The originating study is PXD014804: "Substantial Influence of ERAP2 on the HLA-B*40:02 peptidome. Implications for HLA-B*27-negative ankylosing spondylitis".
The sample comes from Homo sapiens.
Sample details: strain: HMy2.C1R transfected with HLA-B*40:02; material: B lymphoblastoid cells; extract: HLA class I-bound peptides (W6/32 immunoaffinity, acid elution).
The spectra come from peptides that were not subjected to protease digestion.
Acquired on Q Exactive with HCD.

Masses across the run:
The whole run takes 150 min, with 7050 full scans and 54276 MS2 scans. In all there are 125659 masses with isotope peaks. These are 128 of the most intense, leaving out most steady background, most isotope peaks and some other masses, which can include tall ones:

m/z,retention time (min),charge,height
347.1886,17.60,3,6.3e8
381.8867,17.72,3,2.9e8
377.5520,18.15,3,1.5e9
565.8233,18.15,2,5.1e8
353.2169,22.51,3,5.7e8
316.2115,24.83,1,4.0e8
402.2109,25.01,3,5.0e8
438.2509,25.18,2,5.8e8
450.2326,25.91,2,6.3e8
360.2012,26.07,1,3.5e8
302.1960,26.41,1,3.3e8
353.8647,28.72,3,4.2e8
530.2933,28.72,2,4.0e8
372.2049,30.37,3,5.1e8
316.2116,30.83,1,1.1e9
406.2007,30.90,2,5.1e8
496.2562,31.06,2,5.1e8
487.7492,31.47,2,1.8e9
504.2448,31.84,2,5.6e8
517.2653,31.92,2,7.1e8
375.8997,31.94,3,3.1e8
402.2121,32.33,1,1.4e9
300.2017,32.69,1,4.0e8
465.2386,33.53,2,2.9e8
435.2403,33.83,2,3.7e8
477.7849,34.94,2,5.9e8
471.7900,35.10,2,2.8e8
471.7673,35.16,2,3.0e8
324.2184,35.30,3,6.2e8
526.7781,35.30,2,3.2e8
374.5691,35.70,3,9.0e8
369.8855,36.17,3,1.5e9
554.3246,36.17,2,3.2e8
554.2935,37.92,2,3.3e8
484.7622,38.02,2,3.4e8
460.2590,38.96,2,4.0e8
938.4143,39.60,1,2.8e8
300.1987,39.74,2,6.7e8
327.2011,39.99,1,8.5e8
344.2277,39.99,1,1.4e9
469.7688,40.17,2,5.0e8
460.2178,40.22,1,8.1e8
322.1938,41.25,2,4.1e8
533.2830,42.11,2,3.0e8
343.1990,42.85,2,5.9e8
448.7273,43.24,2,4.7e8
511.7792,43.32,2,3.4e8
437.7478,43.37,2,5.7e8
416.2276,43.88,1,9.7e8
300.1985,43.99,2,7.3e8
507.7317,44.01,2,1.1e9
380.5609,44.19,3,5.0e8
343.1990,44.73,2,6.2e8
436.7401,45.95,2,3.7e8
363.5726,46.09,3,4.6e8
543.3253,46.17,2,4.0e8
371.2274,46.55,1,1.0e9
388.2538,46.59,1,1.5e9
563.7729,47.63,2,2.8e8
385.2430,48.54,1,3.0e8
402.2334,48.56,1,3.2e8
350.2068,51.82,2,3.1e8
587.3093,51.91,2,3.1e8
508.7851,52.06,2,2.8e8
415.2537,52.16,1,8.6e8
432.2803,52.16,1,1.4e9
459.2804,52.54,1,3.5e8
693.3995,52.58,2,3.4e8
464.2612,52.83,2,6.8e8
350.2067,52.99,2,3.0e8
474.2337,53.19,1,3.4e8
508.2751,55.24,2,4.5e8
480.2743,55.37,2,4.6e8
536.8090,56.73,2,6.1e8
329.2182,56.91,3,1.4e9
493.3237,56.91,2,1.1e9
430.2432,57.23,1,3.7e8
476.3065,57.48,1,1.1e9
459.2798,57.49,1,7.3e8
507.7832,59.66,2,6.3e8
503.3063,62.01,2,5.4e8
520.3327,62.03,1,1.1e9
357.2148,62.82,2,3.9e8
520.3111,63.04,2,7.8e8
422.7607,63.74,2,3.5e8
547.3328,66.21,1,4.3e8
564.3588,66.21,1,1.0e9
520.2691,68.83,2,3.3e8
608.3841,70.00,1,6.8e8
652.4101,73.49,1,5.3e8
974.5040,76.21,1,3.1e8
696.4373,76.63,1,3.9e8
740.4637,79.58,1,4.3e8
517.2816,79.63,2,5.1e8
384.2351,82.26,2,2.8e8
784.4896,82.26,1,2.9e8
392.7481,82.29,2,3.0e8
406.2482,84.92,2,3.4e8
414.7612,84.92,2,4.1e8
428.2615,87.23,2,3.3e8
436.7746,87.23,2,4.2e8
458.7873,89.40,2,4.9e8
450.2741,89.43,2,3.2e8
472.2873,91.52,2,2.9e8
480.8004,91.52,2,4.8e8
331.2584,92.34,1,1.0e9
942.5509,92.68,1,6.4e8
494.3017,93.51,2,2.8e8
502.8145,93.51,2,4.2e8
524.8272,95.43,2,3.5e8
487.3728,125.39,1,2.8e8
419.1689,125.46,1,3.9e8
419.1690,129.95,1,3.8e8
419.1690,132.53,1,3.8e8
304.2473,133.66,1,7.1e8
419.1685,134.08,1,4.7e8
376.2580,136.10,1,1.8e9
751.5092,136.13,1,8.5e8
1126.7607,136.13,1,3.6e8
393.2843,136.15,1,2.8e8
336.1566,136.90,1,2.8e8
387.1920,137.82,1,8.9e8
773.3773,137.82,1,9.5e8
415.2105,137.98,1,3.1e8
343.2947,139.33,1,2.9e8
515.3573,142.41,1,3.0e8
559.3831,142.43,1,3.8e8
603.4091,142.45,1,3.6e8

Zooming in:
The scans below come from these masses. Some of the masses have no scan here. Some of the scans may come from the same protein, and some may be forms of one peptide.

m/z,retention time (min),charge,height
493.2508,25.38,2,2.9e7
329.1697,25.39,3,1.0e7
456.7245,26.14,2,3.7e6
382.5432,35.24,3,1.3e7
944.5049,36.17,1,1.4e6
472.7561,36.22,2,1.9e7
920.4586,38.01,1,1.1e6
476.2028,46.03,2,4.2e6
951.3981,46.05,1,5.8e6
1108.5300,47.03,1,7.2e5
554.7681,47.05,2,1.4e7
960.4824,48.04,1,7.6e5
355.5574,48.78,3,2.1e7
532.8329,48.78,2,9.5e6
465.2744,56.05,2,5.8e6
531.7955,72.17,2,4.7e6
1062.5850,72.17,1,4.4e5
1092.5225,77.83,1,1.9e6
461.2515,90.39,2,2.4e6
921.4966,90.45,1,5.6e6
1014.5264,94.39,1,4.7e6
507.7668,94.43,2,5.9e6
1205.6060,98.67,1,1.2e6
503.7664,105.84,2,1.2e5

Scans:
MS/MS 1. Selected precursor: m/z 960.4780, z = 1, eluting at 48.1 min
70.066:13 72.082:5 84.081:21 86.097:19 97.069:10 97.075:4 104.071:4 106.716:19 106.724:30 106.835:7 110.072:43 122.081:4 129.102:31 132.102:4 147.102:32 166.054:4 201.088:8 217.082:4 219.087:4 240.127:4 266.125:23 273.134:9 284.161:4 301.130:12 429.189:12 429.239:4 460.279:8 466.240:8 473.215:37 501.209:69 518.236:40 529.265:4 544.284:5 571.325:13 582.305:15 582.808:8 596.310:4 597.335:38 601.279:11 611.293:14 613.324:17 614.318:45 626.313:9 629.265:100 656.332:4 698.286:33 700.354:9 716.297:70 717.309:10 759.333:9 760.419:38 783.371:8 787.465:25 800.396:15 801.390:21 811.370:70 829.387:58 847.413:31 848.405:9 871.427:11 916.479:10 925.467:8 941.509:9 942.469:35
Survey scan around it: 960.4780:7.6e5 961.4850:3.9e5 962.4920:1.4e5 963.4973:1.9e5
Identified fragments: [(132.102, "y1"), (460.279, "y4"), (597.335, "y5"), (201.088, "b2"), (501.209, "b4"), (629.265, "b5"), (716.297, "b6"), (829.387, "b7"), (871.427, "y7-H2O"), (698.286, "b6-H2O"), (811.370, "b7-H2O"), (473.215, "a4"), (801.390, "a7"), (942.469, "precursor-H2O"), (266.125, "int(HQ)"), (273.134, "int(YH-CO)"), (301.130, "int(YH)"), (429.189, "int(YHQ)"), (466.240, "int(HQSI)"), (86.097, "immonium L/I"), (110.072, "immonium H")]
Likeliest peptide: AEYHQSIL, 0.99
Protein: Programmed cell death 6-interacting protein (PDCD6IP, Q8WUM4)

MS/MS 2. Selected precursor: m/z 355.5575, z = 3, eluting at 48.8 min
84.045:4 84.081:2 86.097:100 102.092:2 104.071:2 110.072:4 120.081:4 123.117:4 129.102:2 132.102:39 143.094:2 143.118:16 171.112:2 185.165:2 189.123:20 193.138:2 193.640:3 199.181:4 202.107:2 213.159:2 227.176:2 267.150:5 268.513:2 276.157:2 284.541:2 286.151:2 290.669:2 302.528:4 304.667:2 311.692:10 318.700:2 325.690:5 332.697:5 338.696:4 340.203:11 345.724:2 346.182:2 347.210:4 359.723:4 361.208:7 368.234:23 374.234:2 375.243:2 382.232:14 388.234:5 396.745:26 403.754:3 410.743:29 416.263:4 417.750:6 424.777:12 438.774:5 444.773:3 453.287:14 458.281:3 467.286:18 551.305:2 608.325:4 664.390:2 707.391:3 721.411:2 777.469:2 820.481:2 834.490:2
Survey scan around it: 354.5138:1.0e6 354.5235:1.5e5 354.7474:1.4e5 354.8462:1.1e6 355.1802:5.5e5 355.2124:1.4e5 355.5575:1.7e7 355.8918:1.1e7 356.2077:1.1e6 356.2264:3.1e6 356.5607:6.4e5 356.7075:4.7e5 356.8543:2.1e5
Identified fragments: [(132.102, "y1"), (189.123, "y2"), (286.151, "b2"), (551.305, "b4"), (276.157, "b4++"), (325.690, "b5++"), (382.232, "b6++"), (438.774, "b7++"), (467.286, "b8++"), (171.112, "y2-H2O"), (267.150, "b4-H2O++"), (458.281, "b8-H2O++"), (185.165, "int(VL-CO)"), (199.181, "int(LL-CO)"), (213.159, "int(VL)"), (227.176, "int(LL)"), (84.045, "immonium E-H2O"), (84.081, "immonium K-NH3"), (86.097, "immonium L/I"), (110.072, "immonium H")]
Likeliest peptide: REKHVLLGL, 0.99
Protein: FERM domain-containing protein 8 (FRMD8, Q9BZ67) (or a close relative)

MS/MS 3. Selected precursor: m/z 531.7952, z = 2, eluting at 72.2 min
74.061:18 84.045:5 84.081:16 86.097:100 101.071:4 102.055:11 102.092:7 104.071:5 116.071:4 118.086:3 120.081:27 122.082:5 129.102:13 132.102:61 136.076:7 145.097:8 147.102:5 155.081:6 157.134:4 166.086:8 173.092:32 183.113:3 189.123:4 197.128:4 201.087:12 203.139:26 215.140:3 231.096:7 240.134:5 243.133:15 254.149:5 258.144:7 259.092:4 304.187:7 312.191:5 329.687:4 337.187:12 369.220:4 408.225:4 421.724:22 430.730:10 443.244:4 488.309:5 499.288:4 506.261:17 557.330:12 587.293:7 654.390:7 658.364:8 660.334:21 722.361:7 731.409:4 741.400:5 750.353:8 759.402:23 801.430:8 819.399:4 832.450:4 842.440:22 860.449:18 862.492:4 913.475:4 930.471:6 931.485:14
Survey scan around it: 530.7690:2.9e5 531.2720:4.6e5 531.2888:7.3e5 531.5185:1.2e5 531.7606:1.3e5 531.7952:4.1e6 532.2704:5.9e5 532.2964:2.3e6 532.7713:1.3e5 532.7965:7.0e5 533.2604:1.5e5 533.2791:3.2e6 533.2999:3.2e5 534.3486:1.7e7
Identified fragments: [(132.102, "y1"), (203.139, "y2"), (304.187, "y3"), (557.330, "y6"), (258.144, "b2"), (506.261, "b4"), (660.334, "b6"), (759.402, "b7"), (860.449, "b8"), (430.730, "b8++"), (931.485, "b9"), (240.134, "b2-H2O"), (741.400, "b7-H2O"), (842.440, "b8-H2O"), (421.724, "b8-H2O++"), (913.475, "b9-H2O"), (731.409, "a7"), (145.097, "int(TA-CO)"), (155.081, "int(PG)"), (173.092, "int(TA)"), (231.096, "int(ET)"), (254.149, "int(PGV)"), (74.061, "immonium T"), (84.045, "immonium E-H2O"), (84.081, "immonium K-NH3"), (86.097, "immonium L/I"), (102.055, "immonium E"), (120.081, "immonium F")]
Likeliest peptide: KETFPGVTAL, 0.99
Protein: Major histocompatibility complex class I-related protein 1 (MR1, Q95460)

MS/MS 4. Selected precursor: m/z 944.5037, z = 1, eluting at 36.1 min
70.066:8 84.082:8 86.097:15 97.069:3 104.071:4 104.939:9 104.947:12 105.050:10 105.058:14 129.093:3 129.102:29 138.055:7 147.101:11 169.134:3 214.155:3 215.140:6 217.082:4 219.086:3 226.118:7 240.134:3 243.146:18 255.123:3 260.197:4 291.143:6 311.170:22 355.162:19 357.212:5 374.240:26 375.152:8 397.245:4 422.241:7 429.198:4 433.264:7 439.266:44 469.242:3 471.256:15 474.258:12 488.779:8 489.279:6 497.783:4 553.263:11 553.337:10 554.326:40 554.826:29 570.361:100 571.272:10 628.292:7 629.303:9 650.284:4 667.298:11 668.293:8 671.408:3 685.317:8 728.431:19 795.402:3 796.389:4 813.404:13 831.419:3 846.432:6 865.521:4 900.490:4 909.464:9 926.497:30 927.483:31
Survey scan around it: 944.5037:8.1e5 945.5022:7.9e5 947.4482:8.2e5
Identified fragments: [(260.197, "y2"), (374.240, "y3"), (570.361, "y5"), (671.408, "y6"), (728.431, "y7"), (217.082, "b2"), (375.152, "b4"), (571.272, "b6"), (685.317, "b7"), (813.404, "b8"), (553.337, "y5-NH3"), (553.263, "b6-H2O"), (668.293, "b7-NH3"), (795.402, "b8-H2O"), (796.389, "b8-NH3"), (926.497, "precursor-H2O"), (927.483, "precursor-NH3"), (243.146, "int(NK)"), (311.170, "int(PVN)"), (439.266, "int(PVNK)"), (70.066, "immonium P"), (84.082, "immonium K-NH3"), (86.097, "immonium L/I")]
Likeliest peptide: SEGTPVNKL, 0.99
Protein: FERM domain-containing protein 8 (FRMD8, Q9BZ67)

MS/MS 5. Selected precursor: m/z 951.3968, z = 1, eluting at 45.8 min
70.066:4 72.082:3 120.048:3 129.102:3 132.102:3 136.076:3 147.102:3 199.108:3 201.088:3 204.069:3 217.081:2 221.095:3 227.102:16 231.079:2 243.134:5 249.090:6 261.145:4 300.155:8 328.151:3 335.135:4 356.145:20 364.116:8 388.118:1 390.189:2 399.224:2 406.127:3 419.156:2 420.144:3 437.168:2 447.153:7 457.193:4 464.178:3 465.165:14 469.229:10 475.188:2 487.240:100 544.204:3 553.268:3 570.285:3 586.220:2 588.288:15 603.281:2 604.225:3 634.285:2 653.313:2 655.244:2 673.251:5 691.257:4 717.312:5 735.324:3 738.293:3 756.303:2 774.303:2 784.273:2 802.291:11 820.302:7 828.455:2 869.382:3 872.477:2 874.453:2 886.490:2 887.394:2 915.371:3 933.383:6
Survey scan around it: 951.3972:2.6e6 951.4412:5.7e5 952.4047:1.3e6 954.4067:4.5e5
Identified fragments: [(132.102, "y1"), (261.145, "y2"), (390.189, "y3"), (487.240, "y4"), (588.288, "y5"), (735.324, "y6"), (217.081, "b2"), (364.116, "b3"), (465.165, "b4"), (691.257, "b6"), (820.302, "b7"), (243.134, "y2-H2O"), (469.229, "y4-H2O"), (570.285, "y5-H2O"), (717.312, "y6-H2O"), (447.153, "b4-H2O"), (544.204, "b5-H2O"), (673.251, "b6-H2O"), (756.303, "b7-CH4SO"), (802.291, "b7-H2O"), (437.168, "a4"), (933.383, "precursor-H2O"), (199.108, "int(TP)"), (221.095, "int(M(ox)T-CO)"), (227.102, "int(PE)"), (231.079, "int(M(ox)T-H2O)"), (249.090, "int(M(ox)T)"), (328.151, "int(TPE)"), (356.145, "int(PEE)"), (457.193, "int(TPEE)"), (475.188, "int(EM(ox)TP)"), (70.066, "immonium P")]
Likeliest peptide: SEM(ox)TPEEL, 0.99
Protein: Small nuclear ribonucleoprotein Sm D2 (SNRPD2, P62316)

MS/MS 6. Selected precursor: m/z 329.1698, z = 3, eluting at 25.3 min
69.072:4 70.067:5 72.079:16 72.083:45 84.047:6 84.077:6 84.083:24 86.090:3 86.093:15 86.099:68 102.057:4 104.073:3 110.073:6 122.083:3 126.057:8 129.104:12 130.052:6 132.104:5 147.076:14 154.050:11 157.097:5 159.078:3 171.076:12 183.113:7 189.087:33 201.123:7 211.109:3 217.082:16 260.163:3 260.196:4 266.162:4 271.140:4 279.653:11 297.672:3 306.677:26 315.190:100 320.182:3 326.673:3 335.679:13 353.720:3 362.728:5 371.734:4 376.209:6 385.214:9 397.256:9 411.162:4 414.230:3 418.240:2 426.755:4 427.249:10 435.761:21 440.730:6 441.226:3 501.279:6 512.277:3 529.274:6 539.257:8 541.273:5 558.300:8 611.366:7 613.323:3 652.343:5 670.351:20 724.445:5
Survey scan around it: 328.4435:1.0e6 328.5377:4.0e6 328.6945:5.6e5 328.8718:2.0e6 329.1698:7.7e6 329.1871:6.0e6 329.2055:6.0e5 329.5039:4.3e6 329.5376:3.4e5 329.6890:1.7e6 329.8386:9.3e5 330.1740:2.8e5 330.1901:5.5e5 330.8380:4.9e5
Identified fragments: [(132.104, "y1"), (260.196, "y2"), (397.256, "y3"), (512.277, "y4"), (613.323, "y5"), (670.351, "y6"), (335.679, "y6++"), (385.214, "y7++"), (217.082, "b2"), (652.343, "y6-H2O"), (326.673, "y6-H2O++"), (376.209, "y7-H2O++"), (440.730, "y8-H2O++"), (441.226, "y8-NH3++"), (189.087, "a2"), (411.162, "int(GTDH)"), (110.073, "immonium H")]
Likeliest peptide: SEVGTDHKL, 0.99
Protein: Protein TASOR (TASOR, Q9UK61)

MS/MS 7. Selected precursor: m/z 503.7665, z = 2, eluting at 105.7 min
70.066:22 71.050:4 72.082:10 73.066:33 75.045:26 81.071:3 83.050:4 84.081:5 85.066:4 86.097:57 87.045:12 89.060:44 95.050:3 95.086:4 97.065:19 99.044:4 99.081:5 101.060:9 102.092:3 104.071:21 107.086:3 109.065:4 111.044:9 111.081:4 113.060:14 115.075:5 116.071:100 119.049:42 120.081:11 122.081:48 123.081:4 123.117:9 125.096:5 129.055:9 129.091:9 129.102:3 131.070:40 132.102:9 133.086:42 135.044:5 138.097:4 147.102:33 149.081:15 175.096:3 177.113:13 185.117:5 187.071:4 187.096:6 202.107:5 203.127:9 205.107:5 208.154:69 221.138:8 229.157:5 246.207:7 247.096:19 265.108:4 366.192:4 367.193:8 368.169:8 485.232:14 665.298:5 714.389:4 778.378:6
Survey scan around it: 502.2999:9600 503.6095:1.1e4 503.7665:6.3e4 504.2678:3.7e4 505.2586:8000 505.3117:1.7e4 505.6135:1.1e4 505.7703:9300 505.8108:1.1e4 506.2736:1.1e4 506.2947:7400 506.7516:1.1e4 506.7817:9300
Identified fragments: [(116.071, "y1"), (229.157, "y2"), (187.071, "b2"), (665.298, "b6"), (778.378, "b7"), (714.389, "b7-CH4SO"), (70.066, "immonium P"), (86.097, "immonium L/I"), (120.081, "immonium F")]
Likeliest peptide: GELM(ox)AFLLP, 0.30
Protein: Major histocompatibility complex class I-related protein 1 (MR1, Q95460), if the peptide is right

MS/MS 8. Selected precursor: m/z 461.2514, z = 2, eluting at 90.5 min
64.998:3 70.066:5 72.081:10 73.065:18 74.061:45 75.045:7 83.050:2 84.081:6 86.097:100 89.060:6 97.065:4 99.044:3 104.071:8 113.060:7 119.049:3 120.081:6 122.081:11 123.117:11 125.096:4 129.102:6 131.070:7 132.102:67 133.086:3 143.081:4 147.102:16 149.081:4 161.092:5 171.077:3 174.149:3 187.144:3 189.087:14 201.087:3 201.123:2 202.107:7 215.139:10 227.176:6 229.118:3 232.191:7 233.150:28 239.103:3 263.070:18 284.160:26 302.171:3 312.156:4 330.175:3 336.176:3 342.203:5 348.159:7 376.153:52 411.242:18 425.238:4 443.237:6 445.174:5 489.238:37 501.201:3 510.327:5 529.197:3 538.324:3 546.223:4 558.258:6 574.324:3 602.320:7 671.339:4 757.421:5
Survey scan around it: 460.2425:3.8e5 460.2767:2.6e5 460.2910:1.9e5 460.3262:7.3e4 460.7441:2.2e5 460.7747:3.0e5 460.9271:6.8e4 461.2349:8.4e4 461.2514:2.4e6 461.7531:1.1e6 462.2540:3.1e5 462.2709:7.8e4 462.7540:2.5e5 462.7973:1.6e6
Identified fragments: [(132.102, "y1"), (233.150, "y2"), (263.070, "b2"), (376.153, "b3"), (489.238, "b4"), (602.320, "b5"), (215.139, "y2-H2O"), (302.171, "y3-H2O"), (312.156, "b3-CH4SO"), (425.238, "b4-CH4SO"), (538.324, "b5-CH4SO"), (671.339, "b6-H2O"), (348.159, "a3"), (574.324, "a5"), (161.092, "int(ST-CO)"), (171.077, "int(ST-H2O)"), (189.087, "int(ST)"), (201.123, "int(IS)"), (227.176, "int(LI)"), (229.118, "int(DL)"), (342.203, "int(DLI)"), (74.061, "immonium T"), (86.097, "immonium L/I")]
Likeliest peptide: M(ox)DLIISTL, 0.99
Protein: Proteasome assembly chaperone 2 (PSMG2, Q969U7)

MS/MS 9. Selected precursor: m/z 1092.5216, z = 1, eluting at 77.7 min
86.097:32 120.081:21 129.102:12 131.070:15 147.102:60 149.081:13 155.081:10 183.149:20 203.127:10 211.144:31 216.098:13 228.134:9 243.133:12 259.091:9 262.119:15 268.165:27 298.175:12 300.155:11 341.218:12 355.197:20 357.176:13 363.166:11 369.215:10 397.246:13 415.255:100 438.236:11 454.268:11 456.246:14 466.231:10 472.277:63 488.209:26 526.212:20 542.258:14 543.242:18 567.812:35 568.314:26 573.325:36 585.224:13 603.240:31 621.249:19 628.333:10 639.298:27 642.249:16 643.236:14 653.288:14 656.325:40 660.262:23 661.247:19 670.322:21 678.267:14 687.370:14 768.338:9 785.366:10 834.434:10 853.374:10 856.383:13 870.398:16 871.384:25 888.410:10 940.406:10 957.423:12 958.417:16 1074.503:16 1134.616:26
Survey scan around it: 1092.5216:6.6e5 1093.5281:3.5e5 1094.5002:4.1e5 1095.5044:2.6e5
Identified fragments: [(415.255, "y4"), (472.277, "y5"), (573.325, "y6"), (687.370, "y7"), (834.434, "y8"), (259.091, "b2"), (621.249, "b5"), (678.267, "b6"), (888.410, "b8"), (397.246, "y4-H2O"), (454.268, "y5-H2O"), (603.240, "b5-H2O"), (660.262, "b6-H2O"), (661.247, "b6-NH3"), (870.398, "b8-H2O"), (871.384, "b8-NH3"), (957.423, "b9-H2O"), (958.417, "b9-NH3"), (1074.503, "precursor-H2O"), (268.165, "int(GPL)"), (298.175, "int(PLS)"), (355.197, "int(GPLS)"), (363.166, "int(FNT)"), (369.215, "int(TGPL)"), (86.097, "immonium L/I"), (120.081, "immonium F")]
Likeliest peptide: EEFNTGPLSV, 0.99
Protein: Small nuclear ribonucleoprotein Sm D2 (SNRPD2, P62316)

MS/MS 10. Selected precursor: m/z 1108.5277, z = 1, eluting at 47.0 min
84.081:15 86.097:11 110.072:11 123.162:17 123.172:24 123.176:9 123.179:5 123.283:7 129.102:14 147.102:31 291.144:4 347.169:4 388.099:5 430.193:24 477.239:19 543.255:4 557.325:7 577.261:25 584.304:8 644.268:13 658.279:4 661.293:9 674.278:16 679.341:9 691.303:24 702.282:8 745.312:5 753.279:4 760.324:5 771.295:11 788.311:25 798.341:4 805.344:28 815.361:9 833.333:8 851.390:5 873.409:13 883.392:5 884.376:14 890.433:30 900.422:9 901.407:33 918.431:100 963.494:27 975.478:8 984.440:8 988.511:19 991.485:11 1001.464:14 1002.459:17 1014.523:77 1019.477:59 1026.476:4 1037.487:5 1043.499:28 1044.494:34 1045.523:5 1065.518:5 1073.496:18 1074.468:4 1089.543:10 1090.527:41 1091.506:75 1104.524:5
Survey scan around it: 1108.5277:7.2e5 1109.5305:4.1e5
Identified fragments: [(679.341, "y6"), (851.390, "y8"), (430.193, "b4"), (577.261, "b5"), (691.303, "b6"), (805.344, "b7"), (918.431, "b8"), (1019.477, "b9"), (674.278, "b6-NH3"), (900.422, "b8-H2O"), (901.407, "b8-NH3"), (1001.464, "b9-H2O"), (1002.459, "b9-NH3"), (890.433, "a8"), (991.485, "a9"), (1091.506, "precursor-NH3"), (84.081, "immonium K-NH3"), (86.097, "immonium L/I")]
Likeliest peptide: KEGDFNNLTA, 0.99
Protein: Periodic tryptophan protein 2 homolog (PWP2, Q15269)

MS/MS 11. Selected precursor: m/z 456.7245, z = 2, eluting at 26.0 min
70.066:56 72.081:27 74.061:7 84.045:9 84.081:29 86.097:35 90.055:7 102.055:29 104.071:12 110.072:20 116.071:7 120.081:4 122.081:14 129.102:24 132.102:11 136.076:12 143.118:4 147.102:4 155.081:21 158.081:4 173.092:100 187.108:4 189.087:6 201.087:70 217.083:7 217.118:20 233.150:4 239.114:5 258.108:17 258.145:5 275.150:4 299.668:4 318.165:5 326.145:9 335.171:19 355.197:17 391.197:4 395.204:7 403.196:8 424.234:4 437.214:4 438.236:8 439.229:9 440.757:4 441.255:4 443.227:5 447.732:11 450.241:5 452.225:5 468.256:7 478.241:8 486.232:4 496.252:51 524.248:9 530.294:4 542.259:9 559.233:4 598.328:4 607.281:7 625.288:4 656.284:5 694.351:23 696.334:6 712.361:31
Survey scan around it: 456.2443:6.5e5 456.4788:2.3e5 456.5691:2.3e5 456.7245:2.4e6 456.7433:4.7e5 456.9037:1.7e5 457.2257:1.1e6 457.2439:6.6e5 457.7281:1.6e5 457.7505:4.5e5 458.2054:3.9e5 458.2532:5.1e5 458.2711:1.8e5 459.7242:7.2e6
Identified fragments: [(217.118, "y2"), (318.165, "y3"), (542.259, "y5"), (712.361, "y7"), (201.087, "b2"), (258.108, "b3"), (696.334, "b7"), (102.055, "y1-H2O"), (437.214, "y4-H2O"), (524.248, "y5-H2O"), (694.351, "y7-H2O"), (173.092, "a2"), (239.114, "int(HT)"), (258.145, "int(GLS)"), (326.145, "int(SHT)"), (395.204, "int(GLSH)"), (439.229, "int(LSHT)"), (70.066, "immonium P"), (74.061, "immonium T"), (84.045, "immonium E-H2O"), (86.097, "immonium L/I"), (110.072, "immonium H")]
Likeliest peptide: AEGLSHTPT, 0.98
Protein: E3 ubiquitin-protein ligase pellino homolog 1 (PELI1, Q96FA3)

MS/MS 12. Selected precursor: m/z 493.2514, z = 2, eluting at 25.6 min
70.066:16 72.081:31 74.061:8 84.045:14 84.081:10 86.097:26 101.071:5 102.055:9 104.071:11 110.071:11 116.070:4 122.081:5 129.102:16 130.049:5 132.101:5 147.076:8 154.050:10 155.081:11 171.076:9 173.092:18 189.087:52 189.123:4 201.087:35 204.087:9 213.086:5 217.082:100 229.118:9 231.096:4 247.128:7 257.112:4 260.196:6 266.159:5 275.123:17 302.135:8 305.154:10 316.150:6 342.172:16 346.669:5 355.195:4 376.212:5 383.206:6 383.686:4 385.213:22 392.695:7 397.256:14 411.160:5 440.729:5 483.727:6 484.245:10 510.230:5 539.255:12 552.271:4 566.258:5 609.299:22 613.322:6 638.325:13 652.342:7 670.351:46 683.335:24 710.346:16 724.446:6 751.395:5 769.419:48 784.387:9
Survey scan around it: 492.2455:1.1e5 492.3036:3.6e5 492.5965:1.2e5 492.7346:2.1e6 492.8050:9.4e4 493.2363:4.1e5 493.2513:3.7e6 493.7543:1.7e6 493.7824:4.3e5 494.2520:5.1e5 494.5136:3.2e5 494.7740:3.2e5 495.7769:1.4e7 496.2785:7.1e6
The same neutral mass as scan 6, at another charge and at about the same time. Recurring here: scan 6's b2, y1, y2, y3, y6 and y7++.
Identified fragments: [(132.101, "y1"), (260.196, "y2"), (397.256, "y3"), (670.351, "y6"), (769.419, "y7"), (385.213, "y7++"), (217.082, "b2"), (316.150, "b3"), (652.342, "y6-H2O"), (376.212, "y7-H2O++"), (440.729, "y8-H2O++"), (189.087, "a2"), (484.245, "precursor-H2O++"), (229.118, "int(EV)"), (266.159, "int(HK)"), (411.160, "int(GTDH)"), (72.081, "immonium V"), (74.061, "immonium T"), (84.045, "immonium E-H2O"), (84.081, "immonium K-NH3"), (86.097, "immonium L/I"), (102.055, "immonium E"), (110.071, "immonium H")]
Likeliest peptide: SEVGTDHKL, 0.99
Protein: Protein TASOR (TASOR, Q9UK61)

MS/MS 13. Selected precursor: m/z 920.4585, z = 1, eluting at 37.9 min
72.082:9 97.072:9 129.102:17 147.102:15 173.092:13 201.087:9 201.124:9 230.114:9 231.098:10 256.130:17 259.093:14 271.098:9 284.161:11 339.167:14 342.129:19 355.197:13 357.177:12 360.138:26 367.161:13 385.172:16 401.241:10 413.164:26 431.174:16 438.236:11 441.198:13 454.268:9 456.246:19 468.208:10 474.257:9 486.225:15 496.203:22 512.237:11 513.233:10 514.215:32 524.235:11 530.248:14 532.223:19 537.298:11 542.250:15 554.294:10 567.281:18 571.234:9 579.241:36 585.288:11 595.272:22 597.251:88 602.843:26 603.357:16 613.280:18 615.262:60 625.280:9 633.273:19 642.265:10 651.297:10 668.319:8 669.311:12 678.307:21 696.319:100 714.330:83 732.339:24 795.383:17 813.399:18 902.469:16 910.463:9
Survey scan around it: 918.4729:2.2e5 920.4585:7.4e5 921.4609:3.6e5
Identified fragments: [(259.093, "b2"), (360.138, "b3"), (431.174, "b4"), (532.223, "b5"), (633.273, "b6"), (732.339, "b7"), (413.164, "b4-H2O"), (514.215, "b5-H2O"), (615.262, "b6-H2O"), (714.330, "b7-H2O"), (813.399, "b8-H2O"), (231.098, "a2"), (401.241, "int(TTVV)"), (72.082, "immonium V")]
Likeliest peptide: EETATTVVA, 0.99
Protein: E3 ubiquitin-protein ligase synoviolin (SYVN1, Q86TM6)

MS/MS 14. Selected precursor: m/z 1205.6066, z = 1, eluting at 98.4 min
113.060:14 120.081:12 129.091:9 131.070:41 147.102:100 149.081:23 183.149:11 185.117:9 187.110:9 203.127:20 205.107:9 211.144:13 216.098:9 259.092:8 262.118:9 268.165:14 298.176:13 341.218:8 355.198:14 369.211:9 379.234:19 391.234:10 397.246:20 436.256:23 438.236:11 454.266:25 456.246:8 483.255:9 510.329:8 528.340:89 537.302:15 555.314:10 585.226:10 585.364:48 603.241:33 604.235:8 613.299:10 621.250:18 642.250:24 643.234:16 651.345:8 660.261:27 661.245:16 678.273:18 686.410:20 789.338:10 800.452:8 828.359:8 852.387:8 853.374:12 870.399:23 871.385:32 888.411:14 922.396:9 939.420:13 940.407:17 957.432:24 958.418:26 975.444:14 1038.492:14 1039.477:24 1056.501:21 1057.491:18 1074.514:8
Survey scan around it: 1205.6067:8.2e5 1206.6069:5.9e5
Relative to scan 9, the neutral mass is about 113.09 Da heavier. The peaks in common include that scan's b2, b5, b6 and b8. Shifted by that mass: that scan's y4 to 528.340 (y5 here), y5 to 585.364 (y6 here), y6 to 686.410 (y7 here), y7 to 800.452 (y8 here).
Identified fragments: [(528.340, "y5"), (585.364, "y6"), (686.410, "y7"), (800.452, "y8"), (259.092, "b2"), (621.250, "b5"), (678.273, "b6"), (888.411, "b8"), (975.444, "b9"), (1074.514, "b10"), (510.329, "y5-H2O"), (603.241, "b5-H2O"), (660.261, "b6-H2O"), (661.245, "b6-NH3"), (870.399, "b8-H2O"), (871.385, "b8-NH3"), (957.432, "b9-H2O"), (958.418, "b9-NH3"), (1056.501, "b10-H2O"), (1057.491, "b10-NH3"), (183.149, "int(PL-CO)"), (211.144, "int(PL)"), (216.098, "int(NT)"), (262.118, "int(FN)"), (268.165, "int(GPL)"), (298.176, "int(PLS)"), (355.198, "int(GPLS)"), (369.211, "int(TGPL)"), (397.246, "int(PLSV)"), (120.081, "immonium F")]
Likeliest peptide: EEFNTGPLSVL, 0.99
Protein: Small nuclear ribonucleoprotein Sm D2 (SNRPD2, P62316)

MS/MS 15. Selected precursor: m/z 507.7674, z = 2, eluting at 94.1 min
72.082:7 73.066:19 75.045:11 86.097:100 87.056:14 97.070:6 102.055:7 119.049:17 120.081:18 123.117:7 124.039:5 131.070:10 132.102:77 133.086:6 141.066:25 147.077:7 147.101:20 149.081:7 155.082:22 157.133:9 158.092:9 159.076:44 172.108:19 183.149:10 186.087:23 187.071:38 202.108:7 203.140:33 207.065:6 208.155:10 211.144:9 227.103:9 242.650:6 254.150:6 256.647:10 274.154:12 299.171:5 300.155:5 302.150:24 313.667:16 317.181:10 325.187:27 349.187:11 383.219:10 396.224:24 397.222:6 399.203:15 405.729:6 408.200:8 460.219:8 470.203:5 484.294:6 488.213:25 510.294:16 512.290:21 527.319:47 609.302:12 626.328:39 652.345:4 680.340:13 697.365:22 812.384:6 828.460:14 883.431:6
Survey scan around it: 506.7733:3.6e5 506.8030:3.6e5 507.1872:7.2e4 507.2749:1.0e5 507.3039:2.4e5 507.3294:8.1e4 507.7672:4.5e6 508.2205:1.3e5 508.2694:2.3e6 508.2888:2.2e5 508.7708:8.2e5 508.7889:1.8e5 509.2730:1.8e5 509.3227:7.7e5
Identified fragments: [(132.102, "y1"), (203.140, "y2"), (317.181, "y3"), (527.319, "y5"), (828.460, "y8"), (187.071, "b2"), (488.213, "b5"), (883.431, "b9"), (299.171, "y3-H2O"), (300.155, "y3-NH3"), (510.294, "y5-NH3"), (470.203, "b5-H2O"), (680.340, "b7-H2O"), (159.076, "a2"), (460.219, "a5"), (155.082, "int(PG)"), (158.092, "int(NA-CO)"), (183.149, "int(PL-CO)"), (186.087, "int(NA)"), (211.144, "int(PL)"), (227.103, "int(EP)"), (302.150, "int(PGF)"), (325.187, "int(PLN)"), (396.224, "int(PLNA)"), (399.203, "int(PGFP)"), (512.290, "int(PGFPL)"), (626.328, "int(PGFPLN)"), (86.097, "immonium L/I"), (87.056, "immonium N"), (102.055, "immonium E"), (120.081, "immonium F")]
Likeliest peptide: GEPGFPLNAI, 0.99
Protein: Actin-related protein 2/3 complex subunit 3 (ARPC3, O15145)

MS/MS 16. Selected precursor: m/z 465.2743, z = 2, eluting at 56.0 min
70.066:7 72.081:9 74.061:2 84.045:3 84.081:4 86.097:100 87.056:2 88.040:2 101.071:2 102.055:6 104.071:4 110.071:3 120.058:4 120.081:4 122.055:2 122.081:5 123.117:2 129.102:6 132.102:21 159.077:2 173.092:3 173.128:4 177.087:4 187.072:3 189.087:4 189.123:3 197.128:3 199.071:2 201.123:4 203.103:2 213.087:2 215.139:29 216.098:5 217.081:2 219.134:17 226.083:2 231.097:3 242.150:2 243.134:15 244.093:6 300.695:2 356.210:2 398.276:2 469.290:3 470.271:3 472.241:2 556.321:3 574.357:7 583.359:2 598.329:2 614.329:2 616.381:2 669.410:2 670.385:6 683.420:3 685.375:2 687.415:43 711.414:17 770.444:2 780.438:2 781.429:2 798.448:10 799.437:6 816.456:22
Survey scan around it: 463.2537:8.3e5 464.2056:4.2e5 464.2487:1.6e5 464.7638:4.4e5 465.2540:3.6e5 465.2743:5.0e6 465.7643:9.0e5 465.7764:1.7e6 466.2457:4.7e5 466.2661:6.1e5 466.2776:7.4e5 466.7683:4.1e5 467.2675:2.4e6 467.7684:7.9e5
Identified fragments: [(132.102, "y1"), (219.134, "y2"), (616.381, "y5"), (687.415, "y6"), (816.456, "y7"), (243.134, "b2"), (470.271, "b4"), (583.359, "b5"), (711.414, "b6"), (356.210, "b6++"), (798.448, "b7"), (201.123, "y2-H2O"), (669.410, "y6-H2O"), (670.385, "y6-NH3"), (799.437, "y7-NH3"), (780.438, "b7-H2O"), (215.139, "a2"), (683.420, "a6"), (216.098, "int(QS)"), (242.150, "int(LQ)"), (469.290, "int(ARLQ)"), (84.045, "immonium E-H2O"), (86.097, "immonium L/I"), (101.071, "immonium Q"), (102.055, "immonium E")]
Likeliest peptide: LEARLQSL, 0.99
Protein: E3 ubiquitin-protein ligase synoviolin (SYVN1, Q86TM6)

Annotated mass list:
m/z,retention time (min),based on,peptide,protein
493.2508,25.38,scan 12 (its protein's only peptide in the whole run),SEVGTDHKL,TASOR (rests on one peptide)
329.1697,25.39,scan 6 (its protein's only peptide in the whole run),SEVGTDHKL,TASOR (rests on one peptide)
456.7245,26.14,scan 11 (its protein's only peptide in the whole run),AEGLSHTPT,PELI1 (rests on one peptide)
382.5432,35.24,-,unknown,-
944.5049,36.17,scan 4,SEGTPVNKL,FRMD8
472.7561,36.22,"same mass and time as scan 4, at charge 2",SEGTPVNKL,FRMD8
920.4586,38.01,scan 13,EETATTVVA,SYVN1
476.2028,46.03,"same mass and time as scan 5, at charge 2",SEM(ox)TPEEL,SNRPD2
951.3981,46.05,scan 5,SEM(ox)TPEEL,SNRPD2
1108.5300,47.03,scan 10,KEGDFNNLTA,PWP2
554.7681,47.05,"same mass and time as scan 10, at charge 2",KEGDFNNLTA,PWP2
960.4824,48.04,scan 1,AEYHQSIL,PDCD6IP
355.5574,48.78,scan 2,REKHVLLGL,FRMD8 (or a close relative)
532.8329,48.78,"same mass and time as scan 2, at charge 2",REKHVLLGL,FRMD8 (or a close relative)
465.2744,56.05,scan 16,LEARLQSL,SYVN1
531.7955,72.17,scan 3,KETFPGVTAL,MR1
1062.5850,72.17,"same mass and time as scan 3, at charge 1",KETFPGVTAL,MR1
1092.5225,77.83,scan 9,EEFNTGPLSV,SNRPD2
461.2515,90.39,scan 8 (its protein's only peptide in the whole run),M(ox)DLIISTL,PSMG2 (rests on one peptide)
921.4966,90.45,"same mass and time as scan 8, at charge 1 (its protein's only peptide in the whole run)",M(ox)DLIISTL,PSMG2 (rests on one peptide)
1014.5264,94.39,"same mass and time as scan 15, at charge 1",GEPGFPLNAI,ARPC3
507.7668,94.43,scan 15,GEPGFPLNAI,ARPC3
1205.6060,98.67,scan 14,EEFNTGPLSVL,SNRPD2
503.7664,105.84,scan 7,GELM(ox)AFLLP (only a guess),"MR1, if the peptide is right"

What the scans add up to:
- Scans 2 and 4: 2 peptides of FERM domain-containing protein 8 (FRMD8, Q9BZ67). These scans cover residues 307-315 and 342-350 of its 464 residues. 1 of the peptides could also come from a close relative.
- Scans 5, 9 and 14: 3 peptides of Small nuclear ribonucleoprotein Sm D2 (SNRPD2, P62316). These scans cover residues 9-16 and 22-32 of its 118 residues.
- Scans 13 and 16: 2 peptides of E3 ubiquitin-protein ligase synoviolin (SYVN1, Q86TM6). These scans cover residues 500-507 and 544-552 of its 617 residues.